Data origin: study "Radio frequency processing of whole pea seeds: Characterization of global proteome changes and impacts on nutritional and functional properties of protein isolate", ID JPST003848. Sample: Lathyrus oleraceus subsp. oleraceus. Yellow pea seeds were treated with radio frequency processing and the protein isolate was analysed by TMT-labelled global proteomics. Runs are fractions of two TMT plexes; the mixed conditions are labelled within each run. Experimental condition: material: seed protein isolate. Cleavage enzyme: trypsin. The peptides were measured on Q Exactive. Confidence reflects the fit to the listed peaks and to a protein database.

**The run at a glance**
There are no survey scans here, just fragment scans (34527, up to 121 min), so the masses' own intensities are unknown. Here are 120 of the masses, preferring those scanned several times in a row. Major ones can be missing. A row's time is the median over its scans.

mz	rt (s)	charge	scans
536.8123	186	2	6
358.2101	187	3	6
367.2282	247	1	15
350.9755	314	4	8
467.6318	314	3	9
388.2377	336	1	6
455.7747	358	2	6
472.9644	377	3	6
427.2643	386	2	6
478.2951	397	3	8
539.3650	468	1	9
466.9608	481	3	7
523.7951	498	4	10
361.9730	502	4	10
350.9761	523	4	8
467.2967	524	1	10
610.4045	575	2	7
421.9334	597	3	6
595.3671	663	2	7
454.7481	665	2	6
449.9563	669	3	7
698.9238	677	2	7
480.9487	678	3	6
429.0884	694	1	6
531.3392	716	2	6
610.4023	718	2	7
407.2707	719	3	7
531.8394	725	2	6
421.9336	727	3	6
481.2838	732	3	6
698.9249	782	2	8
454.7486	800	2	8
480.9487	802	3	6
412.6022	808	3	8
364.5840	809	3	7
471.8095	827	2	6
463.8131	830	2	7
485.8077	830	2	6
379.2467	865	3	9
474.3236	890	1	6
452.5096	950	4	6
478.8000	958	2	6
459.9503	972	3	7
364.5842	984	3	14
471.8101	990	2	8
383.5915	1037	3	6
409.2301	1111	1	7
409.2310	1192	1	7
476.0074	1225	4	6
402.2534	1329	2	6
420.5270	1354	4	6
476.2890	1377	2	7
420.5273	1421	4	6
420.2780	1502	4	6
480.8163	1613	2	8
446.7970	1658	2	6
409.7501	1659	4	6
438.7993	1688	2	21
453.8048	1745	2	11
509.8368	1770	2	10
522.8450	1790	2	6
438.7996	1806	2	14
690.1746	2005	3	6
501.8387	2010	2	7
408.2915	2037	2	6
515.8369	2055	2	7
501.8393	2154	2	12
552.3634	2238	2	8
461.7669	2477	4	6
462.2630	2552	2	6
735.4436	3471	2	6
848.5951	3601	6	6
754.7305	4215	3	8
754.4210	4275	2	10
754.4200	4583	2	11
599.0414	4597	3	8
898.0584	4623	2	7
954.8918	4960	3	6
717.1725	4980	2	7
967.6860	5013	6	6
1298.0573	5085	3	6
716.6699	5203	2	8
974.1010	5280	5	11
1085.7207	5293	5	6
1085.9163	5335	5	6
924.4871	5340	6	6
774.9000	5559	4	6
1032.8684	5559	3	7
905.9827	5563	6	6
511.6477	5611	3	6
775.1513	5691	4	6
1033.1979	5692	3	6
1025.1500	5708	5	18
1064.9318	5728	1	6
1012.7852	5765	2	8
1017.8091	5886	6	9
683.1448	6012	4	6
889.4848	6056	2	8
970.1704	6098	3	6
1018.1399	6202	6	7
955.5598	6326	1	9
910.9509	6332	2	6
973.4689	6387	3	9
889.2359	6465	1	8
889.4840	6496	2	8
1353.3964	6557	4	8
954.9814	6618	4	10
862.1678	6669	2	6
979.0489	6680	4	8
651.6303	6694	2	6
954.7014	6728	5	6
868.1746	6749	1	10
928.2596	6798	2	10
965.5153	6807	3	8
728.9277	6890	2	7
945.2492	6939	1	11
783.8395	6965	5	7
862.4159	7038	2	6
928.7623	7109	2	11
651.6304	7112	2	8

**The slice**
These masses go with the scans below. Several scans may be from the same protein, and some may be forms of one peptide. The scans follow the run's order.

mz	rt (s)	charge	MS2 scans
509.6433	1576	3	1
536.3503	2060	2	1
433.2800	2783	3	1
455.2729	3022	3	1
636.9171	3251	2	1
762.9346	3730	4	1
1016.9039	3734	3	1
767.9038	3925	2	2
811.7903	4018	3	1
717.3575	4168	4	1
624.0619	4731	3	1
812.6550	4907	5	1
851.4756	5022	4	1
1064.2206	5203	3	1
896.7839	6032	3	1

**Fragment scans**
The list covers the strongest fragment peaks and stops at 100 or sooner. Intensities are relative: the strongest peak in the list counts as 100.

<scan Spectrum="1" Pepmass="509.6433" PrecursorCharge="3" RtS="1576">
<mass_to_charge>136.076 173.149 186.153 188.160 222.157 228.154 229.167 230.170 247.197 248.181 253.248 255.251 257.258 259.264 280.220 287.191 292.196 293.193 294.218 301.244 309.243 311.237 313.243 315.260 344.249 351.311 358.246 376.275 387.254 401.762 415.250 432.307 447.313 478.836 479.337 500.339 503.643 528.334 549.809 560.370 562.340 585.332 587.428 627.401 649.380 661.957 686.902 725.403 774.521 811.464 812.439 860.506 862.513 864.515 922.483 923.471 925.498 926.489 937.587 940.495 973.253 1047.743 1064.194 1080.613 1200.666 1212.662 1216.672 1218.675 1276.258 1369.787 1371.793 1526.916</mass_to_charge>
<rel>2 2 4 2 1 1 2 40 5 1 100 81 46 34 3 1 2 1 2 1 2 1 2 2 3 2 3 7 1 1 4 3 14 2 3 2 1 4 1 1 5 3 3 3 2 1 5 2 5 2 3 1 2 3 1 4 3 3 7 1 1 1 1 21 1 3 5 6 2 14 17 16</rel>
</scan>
Fragment ions: tag ion at 230.17; b5 at 1080.61; prec at 1526.92; y2 at 447.31; y1 at 376.28; a3 at 774.52; y3 at 562.34; y6-NH3 at 923.47; y5 at 812.44; b2++ at 358.25; b1 at 587.43; b1++ at 294.22; y4 at 725.40; imm Y at 136.08; b3++ at 401.76; y6-H2O at 922.48; y6 at 940.50; prec-H2O+++ at 503.64
First choice: [+229.1629]-K[+229.1629]QSYDAK[+229.1629] (prob. 0.90)
Source protein: 60S acidic ribosomal protein P0 (KIW84_021144, A0A9D4Y705)

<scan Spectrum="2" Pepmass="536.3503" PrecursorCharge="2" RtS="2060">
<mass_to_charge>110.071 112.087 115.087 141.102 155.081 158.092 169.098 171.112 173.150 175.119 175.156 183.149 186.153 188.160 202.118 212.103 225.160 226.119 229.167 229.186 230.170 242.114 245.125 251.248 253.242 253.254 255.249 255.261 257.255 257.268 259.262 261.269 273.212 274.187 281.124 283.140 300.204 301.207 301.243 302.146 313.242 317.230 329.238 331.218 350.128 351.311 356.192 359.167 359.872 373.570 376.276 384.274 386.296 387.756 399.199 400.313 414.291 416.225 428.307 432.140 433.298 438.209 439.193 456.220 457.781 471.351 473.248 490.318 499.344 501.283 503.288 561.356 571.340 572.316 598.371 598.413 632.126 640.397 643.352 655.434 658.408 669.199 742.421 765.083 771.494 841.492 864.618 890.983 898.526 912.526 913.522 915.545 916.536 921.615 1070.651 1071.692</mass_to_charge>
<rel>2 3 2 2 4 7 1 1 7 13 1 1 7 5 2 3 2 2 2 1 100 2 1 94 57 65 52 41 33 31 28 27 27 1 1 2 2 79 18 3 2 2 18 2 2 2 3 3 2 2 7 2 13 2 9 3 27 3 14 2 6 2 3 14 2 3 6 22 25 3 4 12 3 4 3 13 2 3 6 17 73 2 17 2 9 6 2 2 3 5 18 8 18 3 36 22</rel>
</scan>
Fragment ions: tag ion at 230.17; b1 at 301.21; y5 at 658.41; b2 at 414.29; a1 at 273.21; prec at 1071.69; y3 at 490.32; a2 at 386.30; y4 at 561.36; y6 at 771.49; y1 at 376.28; y2 at 433.30; internal-PAGG at 283.14; internal-PAG at 226.12
First choice: [+229.1629]-ALPAGGK[+229.1629] (prob. 0.99)
Source protein: Caffeic acid 3-O-methyltransferase (KIW84_010055, A0A9D4YJV1)

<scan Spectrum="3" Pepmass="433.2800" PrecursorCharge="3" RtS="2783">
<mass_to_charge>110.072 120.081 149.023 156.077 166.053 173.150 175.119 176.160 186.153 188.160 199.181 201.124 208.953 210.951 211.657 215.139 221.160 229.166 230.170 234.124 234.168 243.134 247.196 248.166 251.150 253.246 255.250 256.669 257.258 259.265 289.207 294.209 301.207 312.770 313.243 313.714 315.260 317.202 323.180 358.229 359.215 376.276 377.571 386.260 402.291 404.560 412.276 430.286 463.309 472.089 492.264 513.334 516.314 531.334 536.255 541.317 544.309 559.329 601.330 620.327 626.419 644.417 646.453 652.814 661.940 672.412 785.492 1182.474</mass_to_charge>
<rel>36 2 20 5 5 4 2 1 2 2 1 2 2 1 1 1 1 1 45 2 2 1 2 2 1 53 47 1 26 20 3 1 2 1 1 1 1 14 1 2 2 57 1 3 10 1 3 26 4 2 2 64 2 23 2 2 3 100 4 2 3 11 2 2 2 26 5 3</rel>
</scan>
Fragment ions: b3 at 559.33; y2 at 513.33; y1 at 376.28; tag ion at 230.17; imm H at 110.07; b2 at 430.29; b4 at 672.41; a3 at 531.33; b1 at 317.20; a4 at 644.42; a2 at 402.29; b5 at 785.49; y3 at 626.42; b2-H2O at 412.28; a1 at 289.21; b3-H2O at 541.32; internal-LE at 243.13; y3++ at 313.71; internal-LH at 251.15; internal-LE-CO at 215.14
First choice: [+229.1629]-SLELLHK[+229.1629] (prob. 0.95)
Source protein: DNA damage-binding protein 1 (KIW84_066389, A0A9D5AB44)

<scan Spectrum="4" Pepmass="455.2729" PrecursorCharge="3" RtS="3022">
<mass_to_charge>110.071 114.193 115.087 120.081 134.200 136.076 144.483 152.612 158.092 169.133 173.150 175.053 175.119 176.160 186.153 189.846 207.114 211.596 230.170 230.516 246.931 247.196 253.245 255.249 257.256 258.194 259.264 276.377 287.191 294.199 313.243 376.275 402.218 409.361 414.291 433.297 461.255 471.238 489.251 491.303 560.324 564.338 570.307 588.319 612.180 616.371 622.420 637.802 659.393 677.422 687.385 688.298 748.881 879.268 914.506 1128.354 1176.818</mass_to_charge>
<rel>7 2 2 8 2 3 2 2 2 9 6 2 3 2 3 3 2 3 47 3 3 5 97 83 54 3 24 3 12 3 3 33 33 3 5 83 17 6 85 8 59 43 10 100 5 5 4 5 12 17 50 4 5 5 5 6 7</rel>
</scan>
Fragment ions: b4 at 588.32; b3 at 489.25; y2 at 433.30; a4 at 560.32; b5 at 687.39; tag ion at 230.17; y3 at 564.34; y1 at 376.28; b2 at 402.22; a3 at 461.26; y4 at 677.42; b1 at 287.19; a5 at 659.39; b4-H2O at 570.31; b3-H2O at 471.24
First choice: [+229.1629]-GDSVVLMGK[+229.1629] (prob. 0.99)
Source protein: 60S acidic ribosomal protein P0 (KIW84_021144, A0A9D4Y705)

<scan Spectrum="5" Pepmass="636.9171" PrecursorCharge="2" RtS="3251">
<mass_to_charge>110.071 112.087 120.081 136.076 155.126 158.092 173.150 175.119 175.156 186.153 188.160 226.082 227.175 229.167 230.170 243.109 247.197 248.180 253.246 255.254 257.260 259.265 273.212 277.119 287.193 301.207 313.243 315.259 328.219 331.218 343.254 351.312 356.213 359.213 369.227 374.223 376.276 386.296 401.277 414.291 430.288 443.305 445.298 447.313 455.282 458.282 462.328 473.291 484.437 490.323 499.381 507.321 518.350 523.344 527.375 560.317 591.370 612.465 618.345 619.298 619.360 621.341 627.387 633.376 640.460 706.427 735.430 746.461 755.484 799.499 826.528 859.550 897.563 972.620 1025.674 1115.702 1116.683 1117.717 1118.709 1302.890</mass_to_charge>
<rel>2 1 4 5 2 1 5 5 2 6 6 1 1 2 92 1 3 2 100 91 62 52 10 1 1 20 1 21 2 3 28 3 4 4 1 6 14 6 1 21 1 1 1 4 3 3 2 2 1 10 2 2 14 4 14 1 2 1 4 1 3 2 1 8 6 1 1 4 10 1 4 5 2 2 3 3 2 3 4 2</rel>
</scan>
Fragment ions: tag ion at 230.17; b2 at 414.29; b1 at 301.21; b3 at 527.38; y1 at 376.28; y3 at 518.35; a1 at 273.21; b5 at 755.48; y4 at 633.38; b4 at 640.46; a2 at 386.30; y6 at 859.55; y2 at 447.31; y5 at 746.46; b6 at 826.53; y7 at 972.62; a3 at 499.38; b7 at 897.56; a4 at 612.47; y2-NH3 at 430.29
First choice: [+229.1629]-AILIDAAK[+229.1629] (prob. 0.99)
Source protein: 26S proteasome non-ATPase regulatory subunit 10 (KIW84_023754, A0A9D4YF07)

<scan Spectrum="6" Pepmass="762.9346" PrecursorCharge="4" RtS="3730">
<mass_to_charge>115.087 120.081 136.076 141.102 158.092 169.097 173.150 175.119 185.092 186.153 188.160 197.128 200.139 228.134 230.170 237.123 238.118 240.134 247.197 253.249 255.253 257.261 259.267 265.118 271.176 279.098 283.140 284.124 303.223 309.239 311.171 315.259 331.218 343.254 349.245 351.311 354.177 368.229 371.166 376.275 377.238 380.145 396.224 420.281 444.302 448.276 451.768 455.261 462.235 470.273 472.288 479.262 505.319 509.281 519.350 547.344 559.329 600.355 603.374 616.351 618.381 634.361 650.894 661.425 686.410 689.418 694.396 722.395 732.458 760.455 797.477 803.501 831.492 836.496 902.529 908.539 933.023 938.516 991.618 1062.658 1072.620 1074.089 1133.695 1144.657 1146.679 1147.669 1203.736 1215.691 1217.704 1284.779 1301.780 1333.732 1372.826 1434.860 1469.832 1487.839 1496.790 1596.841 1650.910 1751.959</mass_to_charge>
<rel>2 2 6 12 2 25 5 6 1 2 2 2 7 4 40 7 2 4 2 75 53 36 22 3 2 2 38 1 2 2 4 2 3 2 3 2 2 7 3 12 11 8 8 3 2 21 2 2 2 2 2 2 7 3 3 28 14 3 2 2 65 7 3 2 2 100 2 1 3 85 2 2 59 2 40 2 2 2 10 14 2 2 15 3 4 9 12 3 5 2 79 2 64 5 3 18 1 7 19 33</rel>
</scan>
Fragment ions: b5 at 689.42; b6 at 760.46; y8 at 1301.78; b4 at 618.38; y9 at 1372.83; b7 at 831.49; tag ion at 230.17; b8 at 902.53; internal-PAN at 283.14; y12 at 1751.96; b3 at 547.34; internal-AP at 169.10; b2 at 448.28; y11 at 1650.91; y10 at 1487.84; y6 at 1133.70; y5 at 1062.66; y1 at 376.28; internal-AP-CO at 141.10; b1 at 377.24; y4 at 991.62; internal-PANI at 396.22; internal-TYD at 380.15; y2 at 505.32; internal-TY-CO at 237.12; internal-NI-CO at 200.14; y3 at 634.36; imm Y at 136.08; internal-AAP at 240.13; internal-AAAP at 311.17; internal-NI at 228.13; a3 at 519.35; internal-TY at 265.12; a1 at 349.25; a6 at 732.46; a2 at 420.28; y10-H2O at 1469.83; internal-YD at 279.10; a5 at 661.43; imm F at 120.08; y13++ at 933.02; y3-H2O at 616.35; internal-APAN at 354.18; internal-PAAAK[+229.1629]E at 797.48; a7 at 803.50; y16++ at 1074.09; internal-DAP at 284.12
First choice: [+229.1629]-FAVAAAAAPANITYDAPAAAK[+229.1629]EEK[+229.1629] (prob. 0.99)
Source protein: 60S acidic ribosomal protein P0 (KIW84_021144, A0A9D4Y705)

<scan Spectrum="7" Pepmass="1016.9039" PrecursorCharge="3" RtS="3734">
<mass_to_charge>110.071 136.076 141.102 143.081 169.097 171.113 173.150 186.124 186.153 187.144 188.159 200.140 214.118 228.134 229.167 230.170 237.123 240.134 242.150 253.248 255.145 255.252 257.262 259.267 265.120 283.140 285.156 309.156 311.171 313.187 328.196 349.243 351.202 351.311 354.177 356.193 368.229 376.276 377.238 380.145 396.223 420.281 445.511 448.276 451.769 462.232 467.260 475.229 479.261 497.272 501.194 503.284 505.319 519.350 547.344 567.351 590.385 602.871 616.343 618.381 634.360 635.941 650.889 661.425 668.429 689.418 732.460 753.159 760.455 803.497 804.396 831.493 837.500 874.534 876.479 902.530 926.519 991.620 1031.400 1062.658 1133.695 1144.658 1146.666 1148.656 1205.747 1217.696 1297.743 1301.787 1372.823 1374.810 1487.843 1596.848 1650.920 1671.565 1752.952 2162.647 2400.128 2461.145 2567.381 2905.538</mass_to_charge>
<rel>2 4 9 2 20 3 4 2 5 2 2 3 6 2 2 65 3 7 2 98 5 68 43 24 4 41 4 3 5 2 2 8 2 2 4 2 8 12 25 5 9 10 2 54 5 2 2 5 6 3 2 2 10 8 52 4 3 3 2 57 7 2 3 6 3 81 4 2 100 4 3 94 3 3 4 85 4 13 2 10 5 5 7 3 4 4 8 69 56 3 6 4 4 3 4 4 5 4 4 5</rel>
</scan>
The same neutral mass as scan 6, in a different charge state and at about the same time. The peaks in common include scan 6's y3, y4, y5, y6, y8, y9, y10 and y11.
Fragment ions: b6 at 760.46; b7 at 831.49; b8 at 902.53; b5 at 689.42; y8 at 1301.79; tag ion at 230.17; b4 at 618.38; y9 at 1372.82; b2 at 448.28; b3 at 547.34; internal-PAN at 283.14; b1 at 377.24; internal-AP at 169.10; y4 at 991.62; y1 at 376.28; a2 at 420.28; y2 at 505.32; y5 at 1062.66; internal-PANI at 396.22; internal-AP-CO at 141.10; a1 at 349.24; b12 at 1297.74; a3 at 519.35; y3 at 634.36; internal-AAP at 240.13; y10 at 1487.84; internal-AAA at 214.12; a5 at 661.43; internal-AAAP at 311.17; y6 at 1133.70; internal-TYD at 380.15; internal-APAN at 354.18; a7 at 803.50; y11 at 1650.92; y12++ at 876.48; a6 at 732.46; internal-TY at 265.12; internal-AAAA at 285.16; imm Y at 136.08; y6++ at 567.35; internal-PAAAK[+229.1629] at 668.43; a4 at 590.39; internal-PANIT at 497.27; a8 at 874.53; internal-NI-CO at 200.14; y7++ at 602.87; internal-AV at 171.11; internal-TY-CO at 237.12; internal-AVAA at 313.19; internal-NI at 228.13; internal-AVA at 242.15; internal-AA at 143.08
First choice: [+229.1629]-FAVAAAAAPANITYDAPAAAK[+229.1629]EEK[+229.1629] (prob. 0.99)
Source protein: 60S acidic ribosomal protein P0 (KIW84_021144, A0A9D4Y705)

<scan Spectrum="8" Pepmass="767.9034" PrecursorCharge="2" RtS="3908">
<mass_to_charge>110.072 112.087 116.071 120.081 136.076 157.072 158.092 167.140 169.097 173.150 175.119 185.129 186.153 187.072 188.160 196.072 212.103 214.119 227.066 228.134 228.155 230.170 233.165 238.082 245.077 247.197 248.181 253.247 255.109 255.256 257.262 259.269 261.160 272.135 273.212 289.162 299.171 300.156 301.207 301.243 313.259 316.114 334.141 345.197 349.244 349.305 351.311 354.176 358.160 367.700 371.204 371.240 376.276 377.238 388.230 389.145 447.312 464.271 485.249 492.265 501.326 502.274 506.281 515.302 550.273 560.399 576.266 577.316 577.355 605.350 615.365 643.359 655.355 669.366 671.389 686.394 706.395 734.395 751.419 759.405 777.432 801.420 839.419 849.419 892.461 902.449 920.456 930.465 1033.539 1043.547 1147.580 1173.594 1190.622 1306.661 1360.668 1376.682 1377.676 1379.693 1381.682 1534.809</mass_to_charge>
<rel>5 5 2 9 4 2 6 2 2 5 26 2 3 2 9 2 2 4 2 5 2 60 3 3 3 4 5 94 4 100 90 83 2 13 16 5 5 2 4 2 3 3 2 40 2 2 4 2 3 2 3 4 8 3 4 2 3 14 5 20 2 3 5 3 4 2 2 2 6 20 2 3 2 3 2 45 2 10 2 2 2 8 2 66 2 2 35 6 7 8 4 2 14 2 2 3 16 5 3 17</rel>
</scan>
Fragment ions: b5 at 849.42; tag ion at 230.17; y6 at 686.39; b1 at 345.20; b6 at 920.46; y1 at 175.12; b2 at 492.27; b3 at 605.35; prec at 1534.81; y10 at 1190.62; a2 at 464.27; y2-NH3 at 272.14; b4 at 734.40; imm F at 120.08; y7 at 801.42; y9 at 1043.55; b7 at 1033.54; a3 at 577.36; y8 at 930.47; y1-NH3 at 158.09; internal-ALN at 299.17; y4-NH3 at 485.25; y2 at 289.16; imm R-NH3 at 112.09; y3 at 388.23; b8 at 1147.58; y4 at 502.27; y6-NH3 at 669.37; internal-EDA at 316.11; internal-LED at 358.16; y3-NH3 at 371.20; b6-H2O at 902.45; a6 at 892.46; a4 at 706.40; y10-NH3 at 1173.59; internal-DAL at 300.16
First choice: [+229.1629]-DFLEDALNVNR (prob. 0.75)

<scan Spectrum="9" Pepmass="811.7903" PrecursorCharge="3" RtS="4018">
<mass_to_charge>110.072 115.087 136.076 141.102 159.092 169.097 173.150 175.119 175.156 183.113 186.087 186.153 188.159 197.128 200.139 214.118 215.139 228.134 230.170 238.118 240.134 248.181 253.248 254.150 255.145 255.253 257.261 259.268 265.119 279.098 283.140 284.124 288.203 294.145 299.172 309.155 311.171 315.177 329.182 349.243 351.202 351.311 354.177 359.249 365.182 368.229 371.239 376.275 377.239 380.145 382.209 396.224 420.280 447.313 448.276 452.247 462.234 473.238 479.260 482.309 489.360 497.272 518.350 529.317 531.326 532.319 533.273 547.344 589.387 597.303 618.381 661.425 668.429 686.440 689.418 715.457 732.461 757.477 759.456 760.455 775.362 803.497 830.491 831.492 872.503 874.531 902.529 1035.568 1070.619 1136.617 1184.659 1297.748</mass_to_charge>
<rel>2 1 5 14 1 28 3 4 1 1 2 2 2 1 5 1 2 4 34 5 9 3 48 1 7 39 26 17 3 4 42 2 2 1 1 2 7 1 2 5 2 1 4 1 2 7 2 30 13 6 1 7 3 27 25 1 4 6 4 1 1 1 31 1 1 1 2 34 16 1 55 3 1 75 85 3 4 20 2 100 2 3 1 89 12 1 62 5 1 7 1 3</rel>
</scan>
Compared with scan 7, this peptide measures about 615.34 Da lighter. Shared peaks include that scan's b3, b4, b5, b6, b7, b8, b12 and y1. Moved by the same mass: that scan's y5 to 447.31 (y2 here), y6 to 518.35 (y3 here), y8 to 686.44 (y5 here), y9 to 757.48 (y6 here), y10 to 872.50 (y7 here).
Fragment ions: b6 at 760.46; b7 at 831.49; b5 at 689.42; y5 at 686.44; b8 at 902.53; b4 at 618.38; internal-PAN at 283.14; tag ion at 230.17; b3 at 547.34; y3 at 518.35; y1 at 376.28; internal-AP at 169.10; y2 at 447.31; b2 at 448.28; y6 at 757.48; y4 at 589.39; internal-AP-CO at 141.10; b1 at 377.24; y7 at 872.50; internal-AAP at 240.13; y9 at 1136.62; internal-AAAP at 311.17; internal-PANI at 396.22; internal-TYD at 380.15; y8 at 1035.57; imm Y at 136.08; internal-NI-CO at 200.14; a1 at 349.24; internal-NI at 228.13; a6 at 732.46; internal-APAN at 354.18; internal-YD at 279.10; a7 at 803.50; internal-TY at 265.12; a2 at 420.28; a5 at 661.43; b12 at 1297.75; internal-AN at 186.09; internal-NIT at 329.18; internal-DAP at 284.12; internal-IT at 215.14; internal-AAA at 214.12; a8 at 874.53; internal-IT-H2O at 197.13; internal-ANI at 299.17; internal-PANIT at 497.27; b11 at 1184.66; y1-NH3 at 359.25; b10 at 1070.62
First choice: [+229.1629]-FAVAAAAAPANITYDAPAAAK[+229.1629] (prob. 0.99)
Source protein: 60S acidic ribosomal protein P0 (KIW84_021144, A0A9D4Y705)

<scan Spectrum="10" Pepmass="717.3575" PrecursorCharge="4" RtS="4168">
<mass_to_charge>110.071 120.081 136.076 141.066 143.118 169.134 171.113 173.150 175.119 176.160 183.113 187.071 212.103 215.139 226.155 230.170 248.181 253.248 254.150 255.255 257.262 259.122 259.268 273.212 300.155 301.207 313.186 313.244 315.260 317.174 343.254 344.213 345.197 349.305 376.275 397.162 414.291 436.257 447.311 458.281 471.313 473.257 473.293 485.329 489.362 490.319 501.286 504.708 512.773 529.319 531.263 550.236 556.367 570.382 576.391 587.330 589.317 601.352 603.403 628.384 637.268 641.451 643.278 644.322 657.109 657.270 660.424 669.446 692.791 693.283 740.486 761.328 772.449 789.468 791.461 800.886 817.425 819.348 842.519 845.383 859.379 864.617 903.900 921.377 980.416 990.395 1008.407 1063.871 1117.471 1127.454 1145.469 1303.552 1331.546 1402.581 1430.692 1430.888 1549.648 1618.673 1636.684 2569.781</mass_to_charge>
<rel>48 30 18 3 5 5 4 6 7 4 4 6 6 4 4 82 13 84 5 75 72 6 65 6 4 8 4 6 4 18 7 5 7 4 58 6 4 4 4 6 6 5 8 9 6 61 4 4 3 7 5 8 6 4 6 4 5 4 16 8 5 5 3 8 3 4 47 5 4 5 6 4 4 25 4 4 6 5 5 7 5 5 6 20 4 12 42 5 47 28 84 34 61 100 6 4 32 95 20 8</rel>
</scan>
Fragment ions: b10 at 1402.58; b12-H2O at 1618.67; b8 at 1145.47; tag ion at 230.17; y2 at 490.32; b9 at 1331.55; y1 at 376.28; imm H at 110.07; a8 at 1117.47; y4 at 660.42; b7 at 1008.41; a9 at 1303.55; b11 at 1549.65; imm F at 120.08; b8-H2O at 1127.45; y5 at 789.47; b6 at 921.38; b12 at 1636.68; y3 at 603.40; b7-H2O at 990.40; b4 at 644.32; y2-NH3 at 473.29; b1 at 345.20; b14++ at 903.90; internal-EG at 187.07; b2 at 473.26; b13-H2O++ at 859.38; internal-VA-CO at 143.12; b10-NH3++ at 693.28; internal-IEG at 300.16; b10-H2O++ at 692.79; a7 at 980.42; internal-TI at 215.14; b9-H2O++ at 657.27; internal-VA at 171.11
First choice: [+229.1629]-DQGNC[+45.9877]QSHWAFSVAGTIEGLNK[+229.1629] (prob. 0.90)
Source protein: Uncharacterized protein (KIW84_071809, A0A9D4VK09)

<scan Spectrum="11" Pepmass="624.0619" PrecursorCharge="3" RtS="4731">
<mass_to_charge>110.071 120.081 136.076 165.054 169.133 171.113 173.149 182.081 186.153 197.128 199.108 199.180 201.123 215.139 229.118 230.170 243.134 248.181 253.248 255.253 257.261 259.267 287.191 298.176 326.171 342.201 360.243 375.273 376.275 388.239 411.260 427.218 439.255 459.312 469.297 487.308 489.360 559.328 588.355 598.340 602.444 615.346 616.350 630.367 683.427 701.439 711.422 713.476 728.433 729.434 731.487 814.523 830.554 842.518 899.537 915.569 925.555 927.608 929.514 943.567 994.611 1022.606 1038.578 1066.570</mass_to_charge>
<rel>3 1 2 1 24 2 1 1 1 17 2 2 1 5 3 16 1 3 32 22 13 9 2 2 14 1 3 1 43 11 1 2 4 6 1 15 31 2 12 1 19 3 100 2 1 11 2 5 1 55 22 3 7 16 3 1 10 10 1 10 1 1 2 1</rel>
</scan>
Fragment ions: b4 at 616.35; b5 at 729.43; y1 at 376.28; y2 at 489.36; internal-PV-CO at 169.13; y4 at 731.49; y3 at 602.44; internal-PV at 197.13; b6 at 842.52; tag ion at 230.17; b3 at 487.31; internal-PVE at 326.17; a4 at 588.36; a5 at 701.44; b2 at 388.24; y6 at 927.61; b7-H2O at 925.56; b7 at 943.57; y5 at 830.55; a3 at 459.31; internal-IT at 215.14; y4-H2O at 713.48; internal-PVEL at 439.26; a2 at 360.24; a6 at 814.52; internal-VE at 229.12; b1 at 287.19; internal-TPV at 298.18; internal-TP at 199.11; internal-TPVE at 427.22; internal-TP-CO at 171.11; b5-H2O at 711.42; b8-H2O at 1022.61; internal-EI at 243.13; internal-TV at 201.12; y10-H2O++ at 683.43; a7 at 915.57; internal-ITPV at 411.26; b3-H2O at 469.30; b4-H2O at 598.34; internal-VEI at 342.20
First choice: [+229.1629]-GTVEIITPVELIK[+229.1629] (prob. 0.99)
Source protein: 60S acidic ribosomal protein P0 (KIW84_021144, A0A9D4Y705)

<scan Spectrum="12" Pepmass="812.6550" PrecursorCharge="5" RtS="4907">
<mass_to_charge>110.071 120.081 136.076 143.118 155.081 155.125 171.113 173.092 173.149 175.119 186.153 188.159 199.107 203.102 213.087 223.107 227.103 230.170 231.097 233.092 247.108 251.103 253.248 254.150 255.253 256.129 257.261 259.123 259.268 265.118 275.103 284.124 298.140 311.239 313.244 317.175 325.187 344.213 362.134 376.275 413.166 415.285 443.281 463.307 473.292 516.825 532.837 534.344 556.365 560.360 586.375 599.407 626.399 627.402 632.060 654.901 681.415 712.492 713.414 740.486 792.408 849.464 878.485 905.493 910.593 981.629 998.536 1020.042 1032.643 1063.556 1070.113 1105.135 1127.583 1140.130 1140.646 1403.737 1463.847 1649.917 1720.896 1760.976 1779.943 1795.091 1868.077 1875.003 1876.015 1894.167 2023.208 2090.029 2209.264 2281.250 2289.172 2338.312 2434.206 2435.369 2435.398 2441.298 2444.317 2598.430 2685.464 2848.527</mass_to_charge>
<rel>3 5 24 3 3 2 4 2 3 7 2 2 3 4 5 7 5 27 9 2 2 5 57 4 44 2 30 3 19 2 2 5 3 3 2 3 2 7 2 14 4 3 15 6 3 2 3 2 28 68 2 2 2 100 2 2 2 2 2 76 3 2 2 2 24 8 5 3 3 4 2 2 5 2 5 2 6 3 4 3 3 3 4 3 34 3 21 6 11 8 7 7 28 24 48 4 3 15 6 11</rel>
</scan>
Fragment ions: b4 at 627.40; b5 at 740.49; y3 at 560.36; b3 at 556.37; tag ion at 230.17; imm Y at 136.08; y15 at 2435.37; b7 at 910.59; y11 at 2023.21; y16 at 2598.43; b2 at 443.28; y1 at 376.28; y18 at 2848.53; y13 at 2209.26; internal-TE at 231.10; b8 at 981.63; internal-YS-CO at 223.11; y14 at 2338.31; b1 at 344.21; y2 at 463.31; y17 at 2685.46; internal-PE at 227.10; internal-YS at 251.10; internal-DP at 213.09; internal-AV at 171.11; internal-PEAD at 413.17; internal-TE-CO at 203.10; internal-PE-CO at 199.11; a2 at 415.29; internal-AT-H2O at 155.08; internal-AV-CO at 143.12; y10 at 1894.17; y9 at 1795.09; internal-PEA at 298.14; internal-K[+229.1629]D at 473.29; y5 at 1032.64; a5 at 712.49; y7++ at 654.90; internal-AT at 173.09; internal-YS-H2O at 233.09; y13++ at 1105.14; internal-EVK[+229.1629] at 586.38; y12+++ at 713.41; y5++ at 516.83; a4 at 599.41; y10+++ at 632.06
First choice: [+229.1629]-NVLAIAVATEYSYPEADEVK[+229.1629]EYLK[+229.1629]DPSK[+229.1629] (prob. 0.99)
Source protein: 60S acidic ribosomal protein P0 (KIW84_021144, A0A9D4Y705)

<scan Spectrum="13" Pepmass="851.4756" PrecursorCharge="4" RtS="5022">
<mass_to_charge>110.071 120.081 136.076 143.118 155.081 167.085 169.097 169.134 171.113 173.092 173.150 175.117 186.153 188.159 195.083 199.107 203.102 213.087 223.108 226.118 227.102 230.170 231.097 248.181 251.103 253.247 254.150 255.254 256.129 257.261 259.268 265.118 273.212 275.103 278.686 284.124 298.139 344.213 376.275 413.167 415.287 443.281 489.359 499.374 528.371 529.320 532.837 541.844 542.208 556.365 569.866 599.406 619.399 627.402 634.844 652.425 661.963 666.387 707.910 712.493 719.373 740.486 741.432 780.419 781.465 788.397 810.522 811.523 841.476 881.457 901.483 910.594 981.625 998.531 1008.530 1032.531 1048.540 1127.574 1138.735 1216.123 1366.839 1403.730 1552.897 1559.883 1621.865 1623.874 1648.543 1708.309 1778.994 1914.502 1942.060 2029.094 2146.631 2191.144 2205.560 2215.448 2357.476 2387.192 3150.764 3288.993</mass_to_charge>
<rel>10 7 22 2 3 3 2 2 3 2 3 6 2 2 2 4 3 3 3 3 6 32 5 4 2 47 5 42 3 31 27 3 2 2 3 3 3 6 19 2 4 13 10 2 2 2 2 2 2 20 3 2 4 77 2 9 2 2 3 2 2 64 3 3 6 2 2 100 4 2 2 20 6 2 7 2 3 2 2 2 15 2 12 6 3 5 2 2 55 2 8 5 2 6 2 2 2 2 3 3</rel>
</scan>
Against scan 12, the neutral mass is about 656.37 Da lighter. Recurring here: scan 12's b1, b2, b3, b4, b5, b7, b8 and y1. Shifted by that mass: scan 12's y11 to 1366.84 (y7 here), y13 to 1552.90 (y9 here), y15 to 1778.99 (y11 here), y16 to 1942.06 (y12 here), y17 to 2029.09 (y13 here).
Fragment ions: b6 at 811.52; b4 at 627.40; b5 at 740.49; y11 at 1778.99; tag ion at 230.17; imm Y at 136.08; b7 at 910.59; b3 at 556.37; y1 at 376.28; y7 at 1366.84; b2 at 443.28; y9 at 1552.90; y2 at 489.36; y3 at 652.43; y12 at 1942.06; y4 at 781.47; b8 at 981.63; b1 at 344.21; internal-PE at 227.10; internal-TE at 231.10; y13 at 2029.09; y10++ at 841.48; y6++ at 619.40; internal-PE-CO at 199.11; a2 at 415.29; internal-PEA at 298.14; internal-YS-CO at 223.11; internal-AT-H2O at 155.08; internal-AV at 171.11; y5++ at 569.87; y8++ at 741.43; internal-TE-H2O at 213.09; internal-TE-CO at 203.10; internal-AV-CO at 143.12; internal-PEAD at 413.17; internal-AT at 173.09; internal-PEADE at 542.21; a5 at 712.49; a3 at 528.37; a4 at 599.41; internal-YS at 251.10
First choice: [+229.1629]-NVLAIAVATEYSYPEADEVK[+229.1629]EYLK[+229.1629] (prob. 0.99)
Source protein: 60S acidic ribosomal protein P0 (KIW84_021144, A0A9D4Y705)

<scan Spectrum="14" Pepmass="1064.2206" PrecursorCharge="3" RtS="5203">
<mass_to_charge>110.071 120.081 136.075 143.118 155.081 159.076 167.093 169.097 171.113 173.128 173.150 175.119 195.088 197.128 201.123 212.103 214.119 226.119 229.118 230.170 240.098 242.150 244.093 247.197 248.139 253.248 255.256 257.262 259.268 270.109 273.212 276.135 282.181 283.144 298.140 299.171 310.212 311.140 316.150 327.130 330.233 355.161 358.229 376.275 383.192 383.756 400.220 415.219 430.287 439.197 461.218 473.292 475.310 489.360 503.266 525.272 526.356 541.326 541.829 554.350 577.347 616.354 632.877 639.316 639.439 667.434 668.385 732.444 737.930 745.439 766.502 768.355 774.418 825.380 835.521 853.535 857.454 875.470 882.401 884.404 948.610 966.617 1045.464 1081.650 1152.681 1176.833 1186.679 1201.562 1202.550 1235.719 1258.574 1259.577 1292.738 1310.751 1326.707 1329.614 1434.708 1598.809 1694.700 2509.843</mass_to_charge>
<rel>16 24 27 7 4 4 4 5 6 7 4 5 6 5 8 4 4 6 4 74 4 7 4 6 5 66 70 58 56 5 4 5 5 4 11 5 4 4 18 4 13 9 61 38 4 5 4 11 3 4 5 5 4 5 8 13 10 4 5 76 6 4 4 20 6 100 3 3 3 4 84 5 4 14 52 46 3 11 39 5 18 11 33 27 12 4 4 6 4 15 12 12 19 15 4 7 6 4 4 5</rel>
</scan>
Fragment ions: b4 at 667.43; b5 at 766.50; b3 at 554.35; tag ion at 230.17; b1 at 358.23; b6-H2O at 835.52; b6 at 853.54; y6 at 882.40; y1 at 376.28; y7 at 1045.46; imm Y at 136.08; b8 at 1081.65; imm F at 120.08; y3 at 639.32; b11-H2O at 1292.74; internal-SLD at 316.15; b7-H2O at 948.61; b11 at 1310.75; b10-H2O at 1235.72; y5 at 825.38; y2 at 525.27; a1 at 330.23; b9 at 1152.68; y10 isotope at 1259.58; y10 at 1258.57; internal-VSLD at 415.22; b7 at 966.62; internal-SLD-H2O at 298.14; a3 at 526.36; internal-SL at 201.12; internal-SL-CO at 173.13; internal-LQ at 242.15; y11 at 1329.61; internal-GL-CO at 143.12; a4 at 639.44; y9 at 1201.56; internal-GL at 171.11; internal-QF-CO at 248.14; internal-PV at 197.13; y14++ at 884.40; internal-QF at 276.14; y4 at 768.36; internal-GLQ at 299.17; internal-QFY at 439.20; internal-EN at 244.09; internal-LD at 229.12; internal-FY at 311.14; internal-TG at 159.08; internal-PVI at 310.21; internal-FY-CO at 283.14; internal-TGLQ at 400.22; internal-GGV at 214.12
First choice: [+229.1629]-QPVIVSLDATGLQFYAGGVYGGENC[+45.9877]K[+229.1629] (prob. 0.90)
Source protein: Uncharacterized protein (KIW84_071809, A0A9D4VK09)

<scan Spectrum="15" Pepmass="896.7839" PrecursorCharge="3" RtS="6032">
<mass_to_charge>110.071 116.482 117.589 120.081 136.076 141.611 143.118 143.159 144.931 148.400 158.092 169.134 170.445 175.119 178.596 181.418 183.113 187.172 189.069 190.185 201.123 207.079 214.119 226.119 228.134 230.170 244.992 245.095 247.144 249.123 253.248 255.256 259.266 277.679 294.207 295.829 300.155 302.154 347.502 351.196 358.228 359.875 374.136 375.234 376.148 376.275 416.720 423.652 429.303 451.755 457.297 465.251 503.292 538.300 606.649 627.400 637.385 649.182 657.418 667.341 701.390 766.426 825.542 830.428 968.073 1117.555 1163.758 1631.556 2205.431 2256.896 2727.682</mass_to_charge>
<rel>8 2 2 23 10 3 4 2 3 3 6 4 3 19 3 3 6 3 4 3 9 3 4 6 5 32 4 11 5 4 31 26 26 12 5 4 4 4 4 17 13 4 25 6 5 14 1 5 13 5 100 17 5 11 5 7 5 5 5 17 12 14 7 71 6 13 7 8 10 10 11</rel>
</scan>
Fragment ions: b3 at 457.30; b6 at 830.43; tag ion at 230.17; internal-PM[+15.9949]E at 374.14; imm F at 120.08; y1 at 175.12; y5 at 667.34; b6-CH4SO at 766.43; a3 at 429.30; b2 at 358.23; b9 at 1117.56; b5 at 701.39; internal-PM[+15.9949] at 245.10; y4 at 538.30; imm Y at 136.08; internal-TV at 201.12; internal-TV-H2O at 183.11; y1-NH3 at 158.09; y3 at 375.23; b5-CH4SO at 637.39; internal-FV at 247.14; internal-MGL at 302.15; internal-LGE at 300.16; internal-MG at 189.07
First choice: [+229.1629]-AGVPM[+15.9949]EVMGLMLGEFVDEYTVR (prob. 0.90)
Source protein: Variant 2, multicatalytic endopeptidase (KIW84_060305, A0A9D4W281)

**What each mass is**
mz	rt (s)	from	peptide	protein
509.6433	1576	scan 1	[+229.1629]-K[+229.1629]QSYDAK[+229.1629]	60S acidic ribosomal protein P0 (A0A9D4Y705)
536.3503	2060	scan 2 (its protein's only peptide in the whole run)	[+229.1629]-ALPAGGK[+229.1629]	Caffeic acid 3-O-methyltransferase (A0A9D4YJV1) (rests on one peptide)
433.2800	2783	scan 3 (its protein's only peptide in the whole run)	[+229.1629]-SLELLHK[+229.1629]	DNA damage-binding protein 1 (A0A9D5AB44) (rests on one peptide)
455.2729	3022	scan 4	[+229.1629]-GDSVVLMGK[+229.1629]	60S acidic ribosomal protein P0 (A0A9D4Y705)
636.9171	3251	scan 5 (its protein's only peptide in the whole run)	[+229.1629]-AILIDAAK[+229.1629]	26S proteasome non-ATPase regulatory subunit 10 (A0A9D4YF07) (rests on one peptide)
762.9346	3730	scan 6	[+229.1629]-FAVAAAAAPANITYDAPAAAK[+229.1629]EEK[+229.1629]	60S acidic ribosomal protein P0 (A0A9D4Y705)
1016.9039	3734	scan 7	[+229.1629]-FAVAAAAAPANITYDAPAAAK[+229.1629]EEK[+229.1629]	60S acidic ribosomal protein P0 (A0A9D4Y705)
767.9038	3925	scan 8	[+229.1629]-DFLEDALNVNR (uncertain)	-
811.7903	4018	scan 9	[+229.1629]-FAVAAAAAPANITYDAPAAAK[+229.1629]	60S acidic ribosomal protein P0 (A0A9D4Y705)
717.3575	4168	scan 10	[+229.1629]-DQGNC[+45.9877]QSHWAFSVAGTIEGLNK[+229.1629]	Uncharacterized protein (A0A9D4VK09)
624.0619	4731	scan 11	[+229.1629]-GTVEIITPVELIK[+229.1629]	60S acidic ribosomal protein P0 (A0A9D4Y705)
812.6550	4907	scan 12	[+229.1629]-NVLAIAVATEYSYPEADEVK[+229.1629]EYLK[+229.1629]DPSK[+229.1629]	60S acidic ribosomal protein P0 (A0A9D4Y705)
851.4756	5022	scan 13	[+229.1629]-NVLAIAVATEYSYPEADEVK[+229.1629]EYLK[+229.1629]	60S acidic ribosomal protein P0 (A0A9D4Y705)
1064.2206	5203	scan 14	[+229.1629]-QPVIVSLDATGLQFYAGGVYGGENC[+45.9877]K[+229.1629]	Uncharacterized protein (A0A9D4VK09)
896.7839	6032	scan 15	[+229.1629]-AGVPM[+15.9949]EVMGLMLGEFVDEYTVR	Variant 2, multicatalytic endopeptidase (A0A9D4W281)

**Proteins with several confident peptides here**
- Scans 1, 4, 6, 7, 9, 11, 12 and 13: 7 peptides of 60S acidic ribosomal protein P0 (KIW84_021144, A0A9D4Y705). These scans cover residues 11-17, 50-58, 153-165 and 250-301 of its 320 residues.
- Scans 10 and 14: 2 peptides of Uncharacterized protein (KIW84_071809, A0A9D4VK09). These scans cover residues 155-176 and 263-288 of its 361 residues.